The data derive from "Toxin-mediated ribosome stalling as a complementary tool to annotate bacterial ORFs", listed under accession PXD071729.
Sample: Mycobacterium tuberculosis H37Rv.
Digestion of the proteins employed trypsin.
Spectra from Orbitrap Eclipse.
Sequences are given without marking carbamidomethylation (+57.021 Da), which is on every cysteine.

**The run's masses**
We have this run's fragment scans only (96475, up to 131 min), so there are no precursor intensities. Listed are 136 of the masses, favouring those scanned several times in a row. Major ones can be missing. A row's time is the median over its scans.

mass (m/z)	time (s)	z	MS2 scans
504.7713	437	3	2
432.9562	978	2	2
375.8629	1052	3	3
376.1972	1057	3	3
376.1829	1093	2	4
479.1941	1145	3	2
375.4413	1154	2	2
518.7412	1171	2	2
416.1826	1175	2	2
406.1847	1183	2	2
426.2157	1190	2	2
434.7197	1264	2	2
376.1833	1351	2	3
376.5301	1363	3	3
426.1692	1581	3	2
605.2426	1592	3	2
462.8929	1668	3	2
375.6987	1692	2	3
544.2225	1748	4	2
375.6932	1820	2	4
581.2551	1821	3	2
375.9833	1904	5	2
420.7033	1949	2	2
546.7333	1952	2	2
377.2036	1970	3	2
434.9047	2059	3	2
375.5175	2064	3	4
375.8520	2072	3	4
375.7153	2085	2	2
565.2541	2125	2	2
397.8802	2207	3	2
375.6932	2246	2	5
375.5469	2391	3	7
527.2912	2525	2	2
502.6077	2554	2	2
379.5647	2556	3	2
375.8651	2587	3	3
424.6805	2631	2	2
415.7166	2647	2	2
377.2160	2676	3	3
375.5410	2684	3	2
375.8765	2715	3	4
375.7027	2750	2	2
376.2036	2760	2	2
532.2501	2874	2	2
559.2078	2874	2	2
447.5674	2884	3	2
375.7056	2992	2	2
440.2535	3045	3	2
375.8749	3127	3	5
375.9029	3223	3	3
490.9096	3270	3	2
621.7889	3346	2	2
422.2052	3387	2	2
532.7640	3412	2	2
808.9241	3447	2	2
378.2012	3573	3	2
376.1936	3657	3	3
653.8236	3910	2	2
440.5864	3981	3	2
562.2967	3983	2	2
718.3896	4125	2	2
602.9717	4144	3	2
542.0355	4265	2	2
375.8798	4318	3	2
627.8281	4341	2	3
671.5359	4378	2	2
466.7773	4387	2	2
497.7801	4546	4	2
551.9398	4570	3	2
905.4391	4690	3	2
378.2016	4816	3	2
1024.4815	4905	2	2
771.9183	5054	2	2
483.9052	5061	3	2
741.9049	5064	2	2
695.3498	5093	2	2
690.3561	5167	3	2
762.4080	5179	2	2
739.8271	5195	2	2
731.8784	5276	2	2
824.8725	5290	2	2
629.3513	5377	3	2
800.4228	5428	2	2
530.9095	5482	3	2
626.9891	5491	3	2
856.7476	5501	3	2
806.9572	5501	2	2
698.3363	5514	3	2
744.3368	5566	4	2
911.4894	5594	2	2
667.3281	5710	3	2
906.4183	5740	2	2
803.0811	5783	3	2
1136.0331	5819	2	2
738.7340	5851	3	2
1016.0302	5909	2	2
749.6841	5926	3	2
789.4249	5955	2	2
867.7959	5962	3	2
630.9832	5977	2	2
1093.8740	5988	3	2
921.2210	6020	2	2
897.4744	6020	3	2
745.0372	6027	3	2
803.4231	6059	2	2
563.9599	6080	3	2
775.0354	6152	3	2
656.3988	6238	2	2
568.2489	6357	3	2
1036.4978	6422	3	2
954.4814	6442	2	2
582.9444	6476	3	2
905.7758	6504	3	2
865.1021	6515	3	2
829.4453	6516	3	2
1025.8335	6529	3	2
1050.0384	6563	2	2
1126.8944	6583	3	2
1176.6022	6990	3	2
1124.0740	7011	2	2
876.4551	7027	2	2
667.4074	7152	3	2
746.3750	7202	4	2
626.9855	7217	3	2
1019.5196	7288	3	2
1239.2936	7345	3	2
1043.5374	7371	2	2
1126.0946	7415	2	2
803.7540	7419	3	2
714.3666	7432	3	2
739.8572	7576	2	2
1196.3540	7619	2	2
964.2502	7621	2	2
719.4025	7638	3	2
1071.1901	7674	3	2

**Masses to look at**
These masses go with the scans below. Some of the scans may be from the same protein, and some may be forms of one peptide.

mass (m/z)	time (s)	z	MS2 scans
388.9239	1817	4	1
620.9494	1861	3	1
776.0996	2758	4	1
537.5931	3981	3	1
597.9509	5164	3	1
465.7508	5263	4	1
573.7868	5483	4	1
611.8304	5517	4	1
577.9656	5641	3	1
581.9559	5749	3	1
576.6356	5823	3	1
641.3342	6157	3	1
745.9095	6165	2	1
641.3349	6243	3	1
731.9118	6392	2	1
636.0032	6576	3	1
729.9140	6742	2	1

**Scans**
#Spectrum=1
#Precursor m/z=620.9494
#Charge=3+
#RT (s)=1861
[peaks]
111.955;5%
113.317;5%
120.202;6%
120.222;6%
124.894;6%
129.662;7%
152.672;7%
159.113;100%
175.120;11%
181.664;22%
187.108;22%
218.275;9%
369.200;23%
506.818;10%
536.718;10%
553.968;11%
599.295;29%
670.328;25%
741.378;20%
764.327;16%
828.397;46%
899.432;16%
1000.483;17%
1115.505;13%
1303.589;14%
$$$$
Matched peaks: a2 = 159.113, y1 = 175.120, b2 = 187.108, y3 = 369.200, y5 = 599.295, y6 = 670.328, y8 = 828.397, y9 = 899.432, y10 = 1000.483, y11 = 1115.505, y13 = 1303.589
Ranking:
- SVANGESTDTASAATEGHR - almost certain, 99%
Source protein: Probable conserved Mce associated membrane protein (Rv0178, O07422)

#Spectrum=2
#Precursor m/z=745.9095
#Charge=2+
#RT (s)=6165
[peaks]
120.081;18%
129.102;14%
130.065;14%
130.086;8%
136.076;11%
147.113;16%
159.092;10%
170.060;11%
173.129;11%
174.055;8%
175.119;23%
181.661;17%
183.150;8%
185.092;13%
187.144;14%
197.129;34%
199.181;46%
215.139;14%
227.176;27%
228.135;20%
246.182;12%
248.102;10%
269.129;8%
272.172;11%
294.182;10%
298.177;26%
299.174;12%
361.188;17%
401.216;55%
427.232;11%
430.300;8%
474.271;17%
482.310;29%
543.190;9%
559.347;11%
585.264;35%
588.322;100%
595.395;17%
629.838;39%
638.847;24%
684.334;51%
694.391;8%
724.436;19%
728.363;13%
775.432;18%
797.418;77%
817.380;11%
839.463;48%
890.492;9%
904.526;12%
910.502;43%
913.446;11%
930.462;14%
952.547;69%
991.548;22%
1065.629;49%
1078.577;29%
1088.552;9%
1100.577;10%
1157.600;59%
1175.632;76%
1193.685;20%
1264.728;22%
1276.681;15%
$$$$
Matched peaks: y1-H2O = 129.102, y1-NH3 = 130.086, y1 = 147.113, W immonium = 159.092, a2 = 187.144, b2-H2O = 197.129, b2 = 215.139, y2 = 246.182, b3-H2O = 298.177, y4 = 430.300, y5 = 559.347, y10^2 = 588.322, y11-H2O^2 = 629.838, y11^2 = 638.847, y7 = 890.492, y8 = 991.548, y9 = 1078.577, y10 = 1175.632, y11 = 1276.681
Ranking:
- LTTPSTW(+31.99)LEALVK - highly likely, 85%
Source protein: Conserved protein (Rv3210c, O05856)

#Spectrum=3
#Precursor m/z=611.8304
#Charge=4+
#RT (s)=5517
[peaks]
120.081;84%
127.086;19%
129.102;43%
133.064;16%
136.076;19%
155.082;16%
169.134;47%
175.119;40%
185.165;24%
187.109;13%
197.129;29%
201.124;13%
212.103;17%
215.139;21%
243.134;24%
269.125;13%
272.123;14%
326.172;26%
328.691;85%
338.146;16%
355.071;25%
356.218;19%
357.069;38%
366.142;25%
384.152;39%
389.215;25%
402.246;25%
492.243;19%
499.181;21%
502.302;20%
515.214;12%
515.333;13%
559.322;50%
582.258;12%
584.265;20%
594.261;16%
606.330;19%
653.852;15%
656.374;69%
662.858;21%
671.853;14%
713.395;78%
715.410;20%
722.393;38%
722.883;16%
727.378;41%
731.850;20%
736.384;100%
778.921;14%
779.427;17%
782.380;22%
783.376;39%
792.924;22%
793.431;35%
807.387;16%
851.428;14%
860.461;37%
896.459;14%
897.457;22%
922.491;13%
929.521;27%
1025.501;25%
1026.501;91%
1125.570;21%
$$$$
Matched peaks: F immonium = 120.081, GP-CO internal = 127.086, GP internal = 155.082, y1 = 175.119, IS internal = 201.124, GPG internal = 212.103, a2 = 215.139, b2 = 243.134, y6^2 = 328.691, b3 = 356.218, y3 = 389.215, y4 = 502.302, y5 = 559.322, y6 = 656.374, b13-H2O^2 = 662.858, y7 = 713.395, b14-H2O^2 = 727.378, b14^2 = 736.384, b15^2 = 792.924, b15^2 iso1 = 793.431, y8 = 860.461, b8 = 929.521
Ranking:
- LEIISHVHPAGSTEIFGPGLVDR - almost certain, 99%
Source protein: Conserved protein (Rv0466, O53751)

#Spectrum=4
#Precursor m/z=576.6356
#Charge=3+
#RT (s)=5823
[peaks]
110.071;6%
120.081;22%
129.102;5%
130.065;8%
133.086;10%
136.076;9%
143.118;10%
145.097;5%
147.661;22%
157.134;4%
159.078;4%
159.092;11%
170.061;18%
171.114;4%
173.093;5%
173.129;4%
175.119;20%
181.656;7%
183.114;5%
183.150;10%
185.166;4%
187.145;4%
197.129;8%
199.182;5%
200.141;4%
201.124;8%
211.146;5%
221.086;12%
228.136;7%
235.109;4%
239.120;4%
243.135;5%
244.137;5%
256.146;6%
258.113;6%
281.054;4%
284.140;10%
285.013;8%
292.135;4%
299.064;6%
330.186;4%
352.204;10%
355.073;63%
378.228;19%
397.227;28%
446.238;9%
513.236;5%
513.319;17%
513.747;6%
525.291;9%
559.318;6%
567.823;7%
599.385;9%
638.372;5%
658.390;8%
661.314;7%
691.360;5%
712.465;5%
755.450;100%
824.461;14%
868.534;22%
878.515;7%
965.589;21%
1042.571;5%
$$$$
Matched peaks: H immonium = 110.071, F immonium = 120.081, W immonium = 159.092, y1 = 175.119, a3 = 200.141, b3 = 228.136, y4 = 525.291, y5 = 638.372, y6 = 824.461, y8 = 1042.571
Ranking:
- GGLIESEAFWIHVNR - highly likely, 85%
Source protein: Conserved protein (Rv0466, O53751)
Probably mixed in: WPLPVLPSSR/2 at m/z 576.33, with b2 = 284.140, b3 = 397.227, y4 = 446.238, y6 = 658.390, y7 = 755.450, y8 = 868.534, y9 = 965.589

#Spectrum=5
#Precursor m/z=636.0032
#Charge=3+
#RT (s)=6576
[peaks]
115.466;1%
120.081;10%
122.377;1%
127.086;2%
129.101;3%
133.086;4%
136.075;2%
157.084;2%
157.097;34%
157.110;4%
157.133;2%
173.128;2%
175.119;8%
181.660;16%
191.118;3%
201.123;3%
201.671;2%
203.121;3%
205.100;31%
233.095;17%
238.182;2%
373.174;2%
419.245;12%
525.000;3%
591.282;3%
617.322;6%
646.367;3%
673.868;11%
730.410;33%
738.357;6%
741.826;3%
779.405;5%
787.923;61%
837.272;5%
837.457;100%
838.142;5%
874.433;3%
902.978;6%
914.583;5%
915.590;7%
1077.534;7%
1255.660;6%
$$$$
Matched peaks: F immonium = 120.081, y1 = 175.119, a2 = 205.100, b2 = 233.095, y3 = 419.245, y5 = 591.282, y10^2 = 617.322, y11^2 = 673.868, y12^2 = 730.410, y6 = 738.357, y13-NH3^2 = 779.405, y13^2 = 787.923, y14^2 = 837.457, y15^2 = 902.978, y9 = 1077.534
Ranking:
- TMVDLIRPIEFGDMLR - almost certain, 99%
Source protein: Conserved protein (Rv0466, O53751)

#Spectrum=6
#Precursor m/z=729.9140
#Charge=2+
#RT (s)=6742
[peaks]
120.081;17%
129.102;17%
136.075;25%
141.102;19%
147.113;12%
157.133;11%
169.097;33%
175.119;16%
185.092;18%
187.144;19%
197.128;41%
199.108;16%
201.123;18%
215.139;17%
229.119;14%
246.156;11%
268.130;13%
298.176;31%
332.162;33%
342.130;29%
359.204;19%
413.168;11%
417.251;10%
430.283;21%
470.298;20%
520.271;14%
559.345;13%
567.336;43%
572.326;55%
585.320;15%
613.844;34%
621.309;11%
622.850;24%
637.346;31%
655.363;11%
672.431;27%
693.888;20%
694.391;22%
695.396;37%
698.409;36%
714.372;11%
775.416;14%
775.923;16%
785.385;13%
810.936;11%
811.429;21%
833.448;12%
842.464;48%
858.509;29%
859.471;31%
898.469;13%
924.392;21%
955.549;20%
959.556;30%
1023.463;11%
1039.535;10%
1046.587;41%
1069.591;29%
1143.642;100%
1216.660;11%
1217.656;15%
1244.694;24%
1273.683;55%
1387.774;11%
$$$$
Against scan 2, the neutral mass is about 31.99 Da lighter. The peaks in common include that scan's b2, y1 and y5. Moved by the same mass, divided by the ion's charge: that scan's y7 to 858.509, y8 to 959.556, y9 to 1046.587, y10 to 1143.642, y10^2 to 572.326.
Matched peaks: y1-H2O = 129.102, y1 = 147.113, a2 = 187.144, b2-H2O = 197.128, b2 = 215.139, b3-H2O = 298.176, y5 = 559.345, y10^2 = 572.326, y11-H2O^2 = 613.844, y11^2 = 622.850, y6 = 672.431, y7 = 858.509, y8 = 959.556, y9 = 1046.587, y10 = 1143.642, y11 = 1244.694
Ranking:
- LTTPSTWLEALVK - almost certain, 99%
Source protein: Conserved protein (Rv3210c, O05856)
Probably mixed in: VEKLDLPEDASPAYLGFNLFQHAIAR/4 at m/z 729.38, with y1 = 175.119, b2 = 229.119, y2 = 246.156, b4 = 470.298, y5 = 567.336, y6 = 695.396, b6 = 698.409, y7 = 842.464, y8 = 955.549, b9 = 1039.535, y9 = 1069.591, y10 = 1216.660, y11 = 1273.683

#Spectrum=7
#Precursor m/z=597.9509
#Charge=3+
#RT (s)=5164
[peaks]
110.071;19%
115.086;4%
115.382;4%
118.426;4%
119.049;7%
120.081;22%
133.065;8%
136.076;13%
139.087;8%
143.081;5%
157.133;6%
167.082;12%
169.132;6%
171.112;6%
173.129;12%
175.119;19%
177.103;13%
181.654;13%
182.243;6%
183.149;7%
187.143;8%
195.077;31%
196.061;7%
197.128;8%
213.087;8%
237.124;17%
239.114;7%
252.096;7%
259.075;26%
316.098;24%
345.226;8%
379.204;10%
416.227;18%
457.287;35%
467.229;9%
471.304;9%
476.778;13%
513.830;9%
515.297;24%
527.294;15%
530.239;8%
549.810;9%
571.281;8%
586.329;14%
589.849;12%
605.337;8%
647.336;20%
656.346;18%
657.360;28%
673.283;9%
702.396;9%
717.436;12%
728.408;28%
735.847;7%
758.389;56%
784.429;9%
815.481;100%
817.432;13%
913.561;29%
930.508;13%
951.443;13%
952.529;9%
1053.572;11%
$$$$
Matched peaks: H immonium = 110.071, F immonium = 120.081, y1 = 175.119, b2-CH4SO = 213.087, b2-H2O = 259.075, b3-H2O = 316.098, y7^2 = 476.778, y8^2 = 527.294, y4 = 605.337, y10-H2O^2 = 647.336, y10^2 = 656.346, y12^2 = 758.389, y6 = 815.481, y7 = 952.529, y8 = 1053.572
Ranking:
- EM(+15.99)GFEETHPLW(+31.99)IVR - highly likely, 85%
Source protein: Conserved protein (Rv0466, O53751)

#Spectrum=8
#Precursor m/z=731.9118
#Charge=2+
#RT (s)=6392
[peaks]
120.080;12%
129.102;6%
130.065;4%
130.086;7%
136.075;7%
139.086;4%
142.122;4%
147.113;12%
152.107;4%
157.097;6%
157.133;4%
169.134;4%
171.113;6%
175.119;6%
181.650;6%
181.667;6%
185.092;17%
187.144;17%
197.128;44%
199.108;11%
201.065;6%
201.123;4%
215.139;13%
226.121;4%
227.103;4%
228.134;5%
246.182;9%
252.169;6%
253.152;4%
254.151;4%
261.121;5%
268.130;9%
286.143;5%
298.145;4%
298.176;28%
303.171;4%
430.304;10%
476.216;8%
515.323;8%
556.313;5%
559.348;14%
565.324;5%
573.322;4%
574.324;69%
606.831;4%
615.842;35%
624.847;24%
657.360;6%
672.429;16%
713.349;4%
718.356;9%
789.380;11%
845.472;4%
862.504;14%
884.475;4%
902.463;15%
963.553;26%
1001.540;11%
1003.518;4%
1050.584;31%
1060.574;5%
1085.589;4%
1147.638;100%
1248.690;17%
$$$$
Compared with scan 6, the neutral mass is about 4.00 Da heavier. Shared peaks include scan 6's b2, y1, y5 and y6. Moved by the same mass, divided by the ion's charge: scan 6's y7 to 862.504, y8 to 963.553, y9 to 1050.584, y10 to 1147.638, y10^2 to 574.324.
Matched peaks: y1-H2O = 129.102, y1-NH3 = 130.086, y1 = 147.113, PS-CO internal = 157.097, TP-CO internal = 171.113, PS internal = 185.092, a2 = 187.144, b2-H2O = 197.128, TP internal = 199.108, b2 = 215.139, y2 = 246.182, b3-H2O = 298.176, y4 = 430.304, PSTW(+3.99) internal = 476.216, y5 = 559.348, y10-H2O^2 = 565.324, y10^2 = 574.324, y11-H2O^2 = 615.842, y11^2 = 624.847, y6 = 672.429, y7-NH3 = 845.472, y7 = 862.504, y8 = 963.553, y9 = 1050.584, y10 = 1147.638, y11 = 1248.690
Ranking:
- LTTPSTW(+3.99)LEALVK - highly likely, 90%
Source protein: Conserved protein (Rv3210c, O05856)

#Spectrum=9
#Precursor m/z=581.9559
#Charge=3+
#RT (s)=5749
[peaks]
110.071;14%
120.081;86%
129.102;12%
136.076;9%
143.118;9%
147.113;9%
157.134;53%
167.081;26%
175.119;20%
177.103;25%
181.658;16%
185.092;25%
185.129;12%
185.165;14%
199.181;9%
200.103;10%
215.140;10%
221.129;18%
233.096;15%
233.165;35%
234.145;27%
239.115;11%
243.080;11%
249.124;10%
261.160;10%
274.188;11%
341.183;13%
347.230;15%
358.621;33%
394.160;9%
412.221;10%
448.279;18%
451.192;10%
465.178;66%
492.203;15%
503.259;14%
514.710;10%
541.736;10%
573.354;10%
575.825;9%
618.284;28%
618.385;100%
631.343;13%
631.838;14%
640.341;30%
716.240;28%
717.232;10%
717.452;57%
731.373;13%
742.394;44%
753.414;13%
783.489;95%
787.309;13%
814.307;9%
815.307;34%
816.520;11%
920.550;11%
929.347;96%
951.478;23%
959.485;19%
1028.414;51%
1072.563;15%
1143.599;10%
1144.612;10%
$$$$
Matched peaks: H immonium = 110.071, F immonium = 120.081, y1 = 175.119, a2 = 233.096, b2-H2O = 243.080, y2 = 274.188, b4 = 465.178, y4 = 573.354, y9^2 = 575.825, y10-H2O^2 = 631.343, y10-NH3^2 = 631.838, y10^2 = 640.341, y12^2 = 742.394, y6 = 783.489, y7 = 920.550
Ranking:
- EMGFEETHPLWIVR - almost certain, 99%
Source protein: Conserved protein (Rv0466, O53751)
Probably mixed in: FLPDKAIDLIDEAGAR/3 at m/z 581.98, with b2 = 261.160, y5 = 503.259, y6 = 618.284, y7 = 731.373, y9 = 959.485, y10 = 1072.563, y11 = 1143.599

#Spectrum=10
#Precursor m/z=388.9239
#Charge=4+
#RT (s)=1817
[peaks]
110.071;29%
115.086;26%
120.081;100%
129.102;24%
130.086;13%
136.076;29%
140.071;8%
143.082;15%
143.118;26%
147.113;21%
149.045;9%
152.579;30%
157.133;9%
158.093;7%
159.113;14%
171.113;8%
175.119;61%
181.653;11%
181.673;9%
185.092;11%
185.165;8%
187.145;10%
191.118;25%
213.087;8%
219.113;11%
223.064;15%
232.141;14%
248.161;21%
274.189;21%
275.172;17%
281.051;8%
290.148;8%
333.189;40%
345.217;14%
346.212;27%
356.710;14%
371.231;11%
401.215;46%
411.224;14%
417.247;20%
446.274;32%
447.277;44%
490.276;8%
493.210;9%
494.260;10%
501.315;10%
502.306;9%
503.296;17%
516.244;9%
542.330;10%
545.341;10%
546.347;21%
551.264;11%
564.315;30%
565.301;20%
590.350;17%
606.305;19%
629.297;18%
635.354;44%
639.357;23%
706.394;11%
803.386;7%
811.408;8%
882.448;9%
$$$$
Matched peaks: none made
Ranking: no reliable match

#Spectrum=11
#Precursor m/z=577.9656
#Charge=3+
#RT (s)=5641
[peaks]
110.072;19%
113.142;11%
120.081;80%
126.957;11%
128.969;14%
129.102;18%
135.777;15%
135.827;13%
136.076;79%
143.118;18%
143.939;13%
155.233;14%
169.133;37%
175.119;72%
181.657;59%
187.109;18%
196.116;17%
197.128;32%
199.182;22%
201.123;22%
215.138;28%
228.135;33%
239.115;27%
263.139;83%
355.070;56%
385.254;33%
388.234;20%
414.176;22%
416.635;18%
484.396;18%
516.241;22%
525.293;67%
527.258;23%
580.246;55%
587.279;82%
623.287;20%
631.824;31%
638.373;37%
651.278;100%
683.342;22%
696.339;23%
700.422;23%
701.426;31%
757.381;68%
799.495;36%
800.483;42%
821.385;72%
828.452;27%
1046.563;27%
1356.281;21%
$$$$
Against scan 4, this peptide measures about 3.99 Da heavier. Shared peaks include scan 4's b3, y1, y4 and y5. Shifted by that mass: that scan's y6 to 828.452, y8 to 1046.563.
Matched peaks: H immonium = 110.072, F immonium = 120.081, y1 = 175.119, b3 = 228.135, y3 = 388.234, y4 = 525.293, y10^2 = 631.824, y5 = 638.373, y11^2 = 696.339, b8 = 757.381, y6 = 828.452, y8 = 1046.563
Ranking:
- GGLIESEAFW(+3.99)IHVNR - highly likely, 90%
Source protein: Conserved protein (Rv0466, O53751)

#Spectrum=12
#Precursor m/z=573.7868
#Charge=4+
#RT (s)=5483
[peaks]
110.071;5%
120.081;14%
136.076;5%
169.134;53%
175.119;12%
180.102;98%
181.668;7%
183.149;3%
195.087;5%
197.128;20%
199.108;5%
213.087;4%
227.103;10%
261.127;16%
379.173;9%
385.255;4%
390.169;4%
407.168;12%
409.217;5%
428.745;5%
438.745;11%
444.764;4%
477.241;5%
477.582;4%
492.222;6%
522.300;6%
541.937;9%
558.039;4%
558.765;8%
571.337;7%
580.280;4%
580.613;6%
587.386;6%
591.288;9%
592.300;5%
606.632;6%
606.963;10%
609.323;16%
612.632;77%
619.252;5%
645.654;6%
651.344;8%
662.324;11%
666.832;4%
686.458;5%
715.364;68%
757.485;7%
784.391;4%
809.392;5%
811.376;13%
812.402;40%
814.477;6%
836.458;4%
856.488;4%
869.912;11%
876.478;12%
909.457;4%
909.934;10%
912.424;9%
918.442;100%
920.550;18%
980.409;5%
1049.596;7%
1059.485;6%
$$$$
Matched peaks: H immonium = 110.071, F immonium = 120.081, y1 = 175.119, GH internal = 195.087, b2-CH4SO = 197.128, PD internal = 213.087, b2 = 261.127, y3 = 385.255, PDGH internal = 407.168, y6^2 = 428.745, y11^3 = 477.241, y13^3 = 541.937, y4 = 571.337, y14^3 = 580.280, y14^3 iso1 = 580.613, y9^2 = 609.323, y15^3 = 612.632, y16^3 = 645.654, y10^2 = 666.832, y11^2 = 715.364, y13^2 = 812.402, y14^2 = 869.912, y15-NH3^2 = 909.934, y15^2 = 918.442
Ranking:
- LM(+15.99)PVPDGHPDVFDREWPLR - almost certain, 99%
Source protein: Conserved protein (Rv0466, O53751)

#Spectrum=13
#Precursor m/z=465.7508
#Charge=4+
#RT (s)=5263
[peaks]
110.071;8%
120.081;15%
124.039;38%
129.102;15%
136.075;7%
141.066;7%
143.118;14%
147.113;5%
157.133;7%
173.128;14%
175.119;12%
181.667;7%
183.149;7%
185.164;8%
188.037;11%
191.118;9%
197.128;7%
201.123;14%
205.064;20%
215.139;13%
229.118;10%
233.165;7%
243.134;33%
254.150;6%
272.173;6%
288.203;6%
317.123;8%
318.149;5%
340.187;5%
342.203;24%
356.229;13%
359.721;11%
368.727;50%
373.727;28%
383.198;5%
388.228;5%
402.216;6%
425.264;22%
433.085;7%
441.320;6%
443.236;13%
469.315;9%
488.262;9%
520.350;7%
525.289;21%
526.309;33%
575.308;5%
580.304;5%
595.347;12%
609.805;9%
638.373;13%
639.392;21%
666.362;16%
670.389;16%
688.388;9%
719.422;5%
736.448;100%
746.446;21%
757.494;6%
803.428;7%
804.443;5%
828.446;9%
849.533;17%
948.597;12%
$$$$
Matched peaks: H immonium = 110.071, F immonium = 120.081, y1 = 175.119, b4 = 356.229, y3 = 388.228, a5 = 441.320, b9^2 = 443.236, b5 = 469.315, y7^2 = 488.262, y4 = 525.289, y5 = 638.373, y6 = 828.446
Ranking:
- KGGLIESEAFW(+3.99)IHVNR - about even, 40%
Source protein: Conserved protein (Rv0466, O53751), if the peptide is right

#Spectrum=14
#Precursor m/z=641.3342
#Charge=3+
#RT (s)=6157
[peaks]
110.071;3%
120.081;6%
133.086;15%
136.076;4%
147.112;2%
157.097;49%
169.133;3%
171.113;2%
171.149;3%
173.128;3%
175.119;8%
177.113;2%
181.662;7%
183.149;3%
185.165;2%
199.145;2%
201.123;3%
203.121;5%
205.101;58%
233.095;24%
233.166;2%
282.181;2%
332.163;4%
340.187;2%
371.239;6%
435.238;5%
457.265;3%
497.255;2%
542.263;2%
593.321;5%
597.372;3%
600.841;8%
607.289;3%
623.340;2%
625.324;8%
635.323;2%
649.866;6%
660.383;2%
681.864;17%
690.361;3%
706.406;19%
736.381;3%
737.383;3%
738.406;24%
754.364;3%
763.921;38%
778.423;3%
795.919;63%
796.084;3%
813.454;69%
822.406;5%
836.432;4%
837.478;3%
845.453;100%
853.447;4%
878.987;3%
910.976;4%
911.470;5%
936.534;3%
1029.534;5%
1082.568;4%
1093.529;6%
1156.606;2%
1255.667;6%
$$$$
Against scan 5, the neutral mass is about 15.99 Da heavier. Shared peaks include that scan's b2 and y1. Shifted by that mass, divided by the ion's charge: that scan's y3 to 435.238, y5 to 607.289, y6 to 754.364, y9 to 1093.529, y10^2 to 625.324.
Matched peaks: F immonium = 120.081, y1 = 175.119, a2 = 205.101, b2 = 233.095, b3 = 332.163, PIE internal = 340.187, y3-CH4SO = 371.239, y3 = 435.238, b5-H2O = 542.263, y10-CH4SO^2 = 593.321, y5 = 607.289, y10^2 = 625.324, p-H2O^3 = 635.323, y11-CH4SO^2 = 649.866, y11^2 = 681.864, y6-CH4SO = 690.361, y12-CH4SO^2 = 706.406, y12^2 = 738.406, y6 = 754.364, y13-CH4SO^2 = 763.921, y13^2 = 795.919, y14-CH4SO^2 = 813.454, y14^2 = 845.453, y15^2 = 910.976, y15^2 iso1 = 911.470, y9-CH4SO = 1029.534, y9 = 1093.529
Ranking:
- TMVDLIRPIEFGDM(+15.99)LR - almost certain, 99%
Source protein: Conserved protein (Rv0466, O53751)

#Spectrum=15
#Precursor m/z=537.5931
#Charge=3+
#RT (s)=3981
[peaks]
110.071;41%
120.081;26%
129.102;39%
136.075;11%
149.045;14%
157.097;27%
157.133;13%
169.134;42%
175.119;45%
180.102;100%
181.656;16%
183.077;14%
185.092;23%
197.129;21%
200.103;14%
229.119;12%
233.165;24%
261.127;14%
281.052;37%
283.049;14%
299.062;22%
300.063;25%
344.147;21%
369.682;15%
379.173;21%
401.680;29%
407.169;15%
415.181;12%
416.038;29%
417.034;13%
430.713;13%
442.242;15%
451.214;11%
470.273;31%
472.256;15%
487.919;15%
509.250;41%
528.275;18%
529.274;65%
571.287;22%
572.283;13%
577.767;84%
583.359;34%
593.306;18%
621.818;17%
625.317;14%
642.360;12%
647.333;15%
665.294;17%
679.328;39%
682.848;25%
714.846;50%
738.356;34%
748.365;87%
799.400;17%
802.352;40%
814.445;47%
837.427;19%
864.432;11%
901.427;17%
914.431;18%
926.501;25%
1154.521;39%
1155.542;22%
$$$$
Relative to scan 12, this peptide measures about 681.36 Da lighter. Recurring here: that scan's b2 and y1. Shifted by that mass, divided by the ion's charge: that scan's y15^2 to 577.767 (y10^2 here).
Matched peaks: H immonium = 110.071, F immonium = 120.081, y1 = 175.119, b2-CH4SO = 197.129, b2 = 261.127, y10^2 = 577.767, y6 = 748.365, y10 = 1154.521
Ranking:
- LM(+15.99)PVPDGHPDVFDR - highly likely, 90%
Source protein: Conserved protein (Rv0466, O53751)
Probably mixed in: KAQAAILDDLEGTHK/3 at m/z 537.29, with y4 = 442.242, b5 = 470.273, y5 = 571.287, b6 = 583.359, y7 = 799.400, b9 = 926.501

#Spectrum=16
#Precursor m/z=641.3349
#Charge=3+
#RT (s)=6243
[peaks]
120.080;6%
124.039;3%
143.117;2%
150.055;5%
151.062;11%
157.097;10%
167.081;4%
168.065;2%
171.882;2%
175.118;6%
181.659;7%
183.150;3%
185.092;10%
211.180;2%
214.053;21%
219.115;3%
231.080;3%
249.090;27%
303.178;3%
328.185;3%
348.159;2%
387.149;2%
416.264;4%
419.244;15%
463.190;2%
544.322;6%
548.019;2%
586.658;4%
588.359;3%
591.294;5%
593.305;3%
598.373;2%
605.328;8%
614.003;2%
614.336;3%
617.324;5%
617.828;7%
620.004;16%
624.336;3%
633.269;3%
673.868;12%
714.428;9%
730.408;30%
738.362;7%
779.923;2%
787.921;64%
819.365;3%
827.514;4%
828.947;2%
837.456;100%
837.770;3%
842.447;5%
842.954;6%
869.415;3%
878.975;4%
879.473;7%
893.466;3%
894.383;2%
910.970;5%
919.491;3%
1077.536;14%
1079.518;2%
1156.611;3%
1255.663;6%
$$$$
Compared with scan 5, the neutral mass is about 16.00 Da heavier. The peaks in common include scan 5's y5, y6, y9, y10^2, y11^2, y12^2, y13^2 and y14^2. Moved by the same mass, divided by the ion's charge: scan 5's b2 to 249.090, y15^2 to 910.970.
Matched peaks: F immonium = 120.080, y1 = 175.118, b2-CH4SO = 185.092, b2-H2O = 231.080, b2 = 249.090, VDL internal = 328.185, b3 = 348.159, y3 = 419.244, b4 = 463.190, y5 = 591.294, y10^2 = 617.324, y10^2 iso1 = 617.828, p-CH4SO^3 = 620.004, y11^2 = 673.868, y12^2 = 730.408, y6 = 738.362, y13^2 = 787.921, y14-NH3^2 = 828.947, y14^2 = 837.456, y15-CH4SO^2 = 878.975, y15-CH4SO^2 iso1 = 879.473, y15^2 = 910.970, y9 = 1077.536
Ranking:
- TM(+15.99)VDLIRPIEFGDMLR - almost certain, 99%
Source protein: Conserved protein (Rv0466, O53751)

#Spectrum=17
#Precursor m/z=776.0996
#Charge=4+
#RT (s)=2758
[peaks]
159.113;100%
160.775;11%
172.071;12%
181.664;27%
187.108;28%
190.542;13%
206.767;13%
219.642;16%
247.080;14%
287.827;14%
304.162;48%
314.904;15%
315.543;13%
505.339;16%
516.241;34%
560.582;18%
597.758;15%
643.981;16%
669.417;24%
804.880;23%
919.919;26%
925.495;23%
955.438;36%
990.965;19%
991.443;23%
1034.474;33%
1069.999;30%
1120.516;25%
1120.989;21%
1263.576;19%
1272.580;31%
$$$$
Matched peaks: a2 = 159.113, NG internal = 172.071, b2 = 187.108, y2 = 304.162, y4 = 516.241, y15^2 = 804.880, y17^2 = 919.919, y18^2 = 955.438, y19^2 = 990.965, y20^2 = 1034.474, y21^2 = 1069.999, y22^2 = 1120.516
Ranking:
- SVANGESTDTASAATEGHRGEIDAAGEPDER as its M+1 isotope - highly likely, 90%
Source protein: Probable conserved Mce associated membrane protein (Rv0178, O07422)

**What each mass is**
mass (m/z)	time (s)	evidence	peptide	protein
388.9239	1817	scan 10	unassigned	-
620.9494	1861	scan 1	SVANGESTDTASAATEGHR	Probable conserved Mce associated membrane protein (O07422)
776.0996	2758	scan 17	SVANGESTDTASAATEGHRGEIDAAGEPDER as its M+1 isotope	Probable conserved Mce associated membrane protein (O07422)
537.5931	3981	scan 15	LM(+15.99)PVPDGHPDVFDR	Conserved protein (O53751)
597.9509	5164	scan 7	EM(+15.99)GFEETHPLW(+31.99)IVR	Conserved protein (O53751)
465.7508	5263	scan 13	KGGLIESEAFW(+3.99)IHVNR (only a guess)	Conserved protein (O53751), if the peptide is right
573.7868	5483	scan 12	LM(+15.99)PVPDGHPDVFDREWPLR	Conserved protein (O53751)
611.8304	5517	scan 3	LEIISHVHPAGSTEIFGPGLVDR	Conserved protein (O53751)
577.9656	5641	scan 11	GGLIESEAFW(+3.99)IHVNR	Conserved protein (O53751)
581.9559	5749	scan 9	EMGFEETHPLWIVR	Conserved protein (O53751)
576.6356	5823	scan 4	GGLIESEAFWIHVNR	Conserved protein (O53751)
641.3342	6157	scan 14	TMVDLIRPIEFGDM(+15.99)LR	Conserved protein (O53751)
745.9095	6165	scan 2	LTTPSTW(+31.99)LEALVK	Conserved protein (O05856)
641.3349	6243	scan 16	TM(+15.99)VDLIRPIEFGDMLR	Conserved protein (O53751)
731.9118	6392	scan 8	LTTPSTW(+3.99)LEALVK	Conserved protein (O05856)
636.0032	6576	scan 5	TMVDLIRPIEFGDMLR	Conserved protein (O53751)
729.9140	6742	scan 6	LTTPSTWLEALVK	Conserved protein (O05856)

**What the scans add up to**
- Scans 1 and 17: 2 peptides of Probable conserved Mce associated membrane protein (Rv0178, O07422). These scans cover residues 15-45 of its 244 residues.
- Scans 3, 4, 5, 7, 9, 11, 12, 14, 15 and 16: 6 peptides of Conserved protein (Rv0466, O53751). These scans cover residues 7-25, 54-67, 69-84, 108-122 and 220-242 of its 264 residues. Scan 13 may belong here too.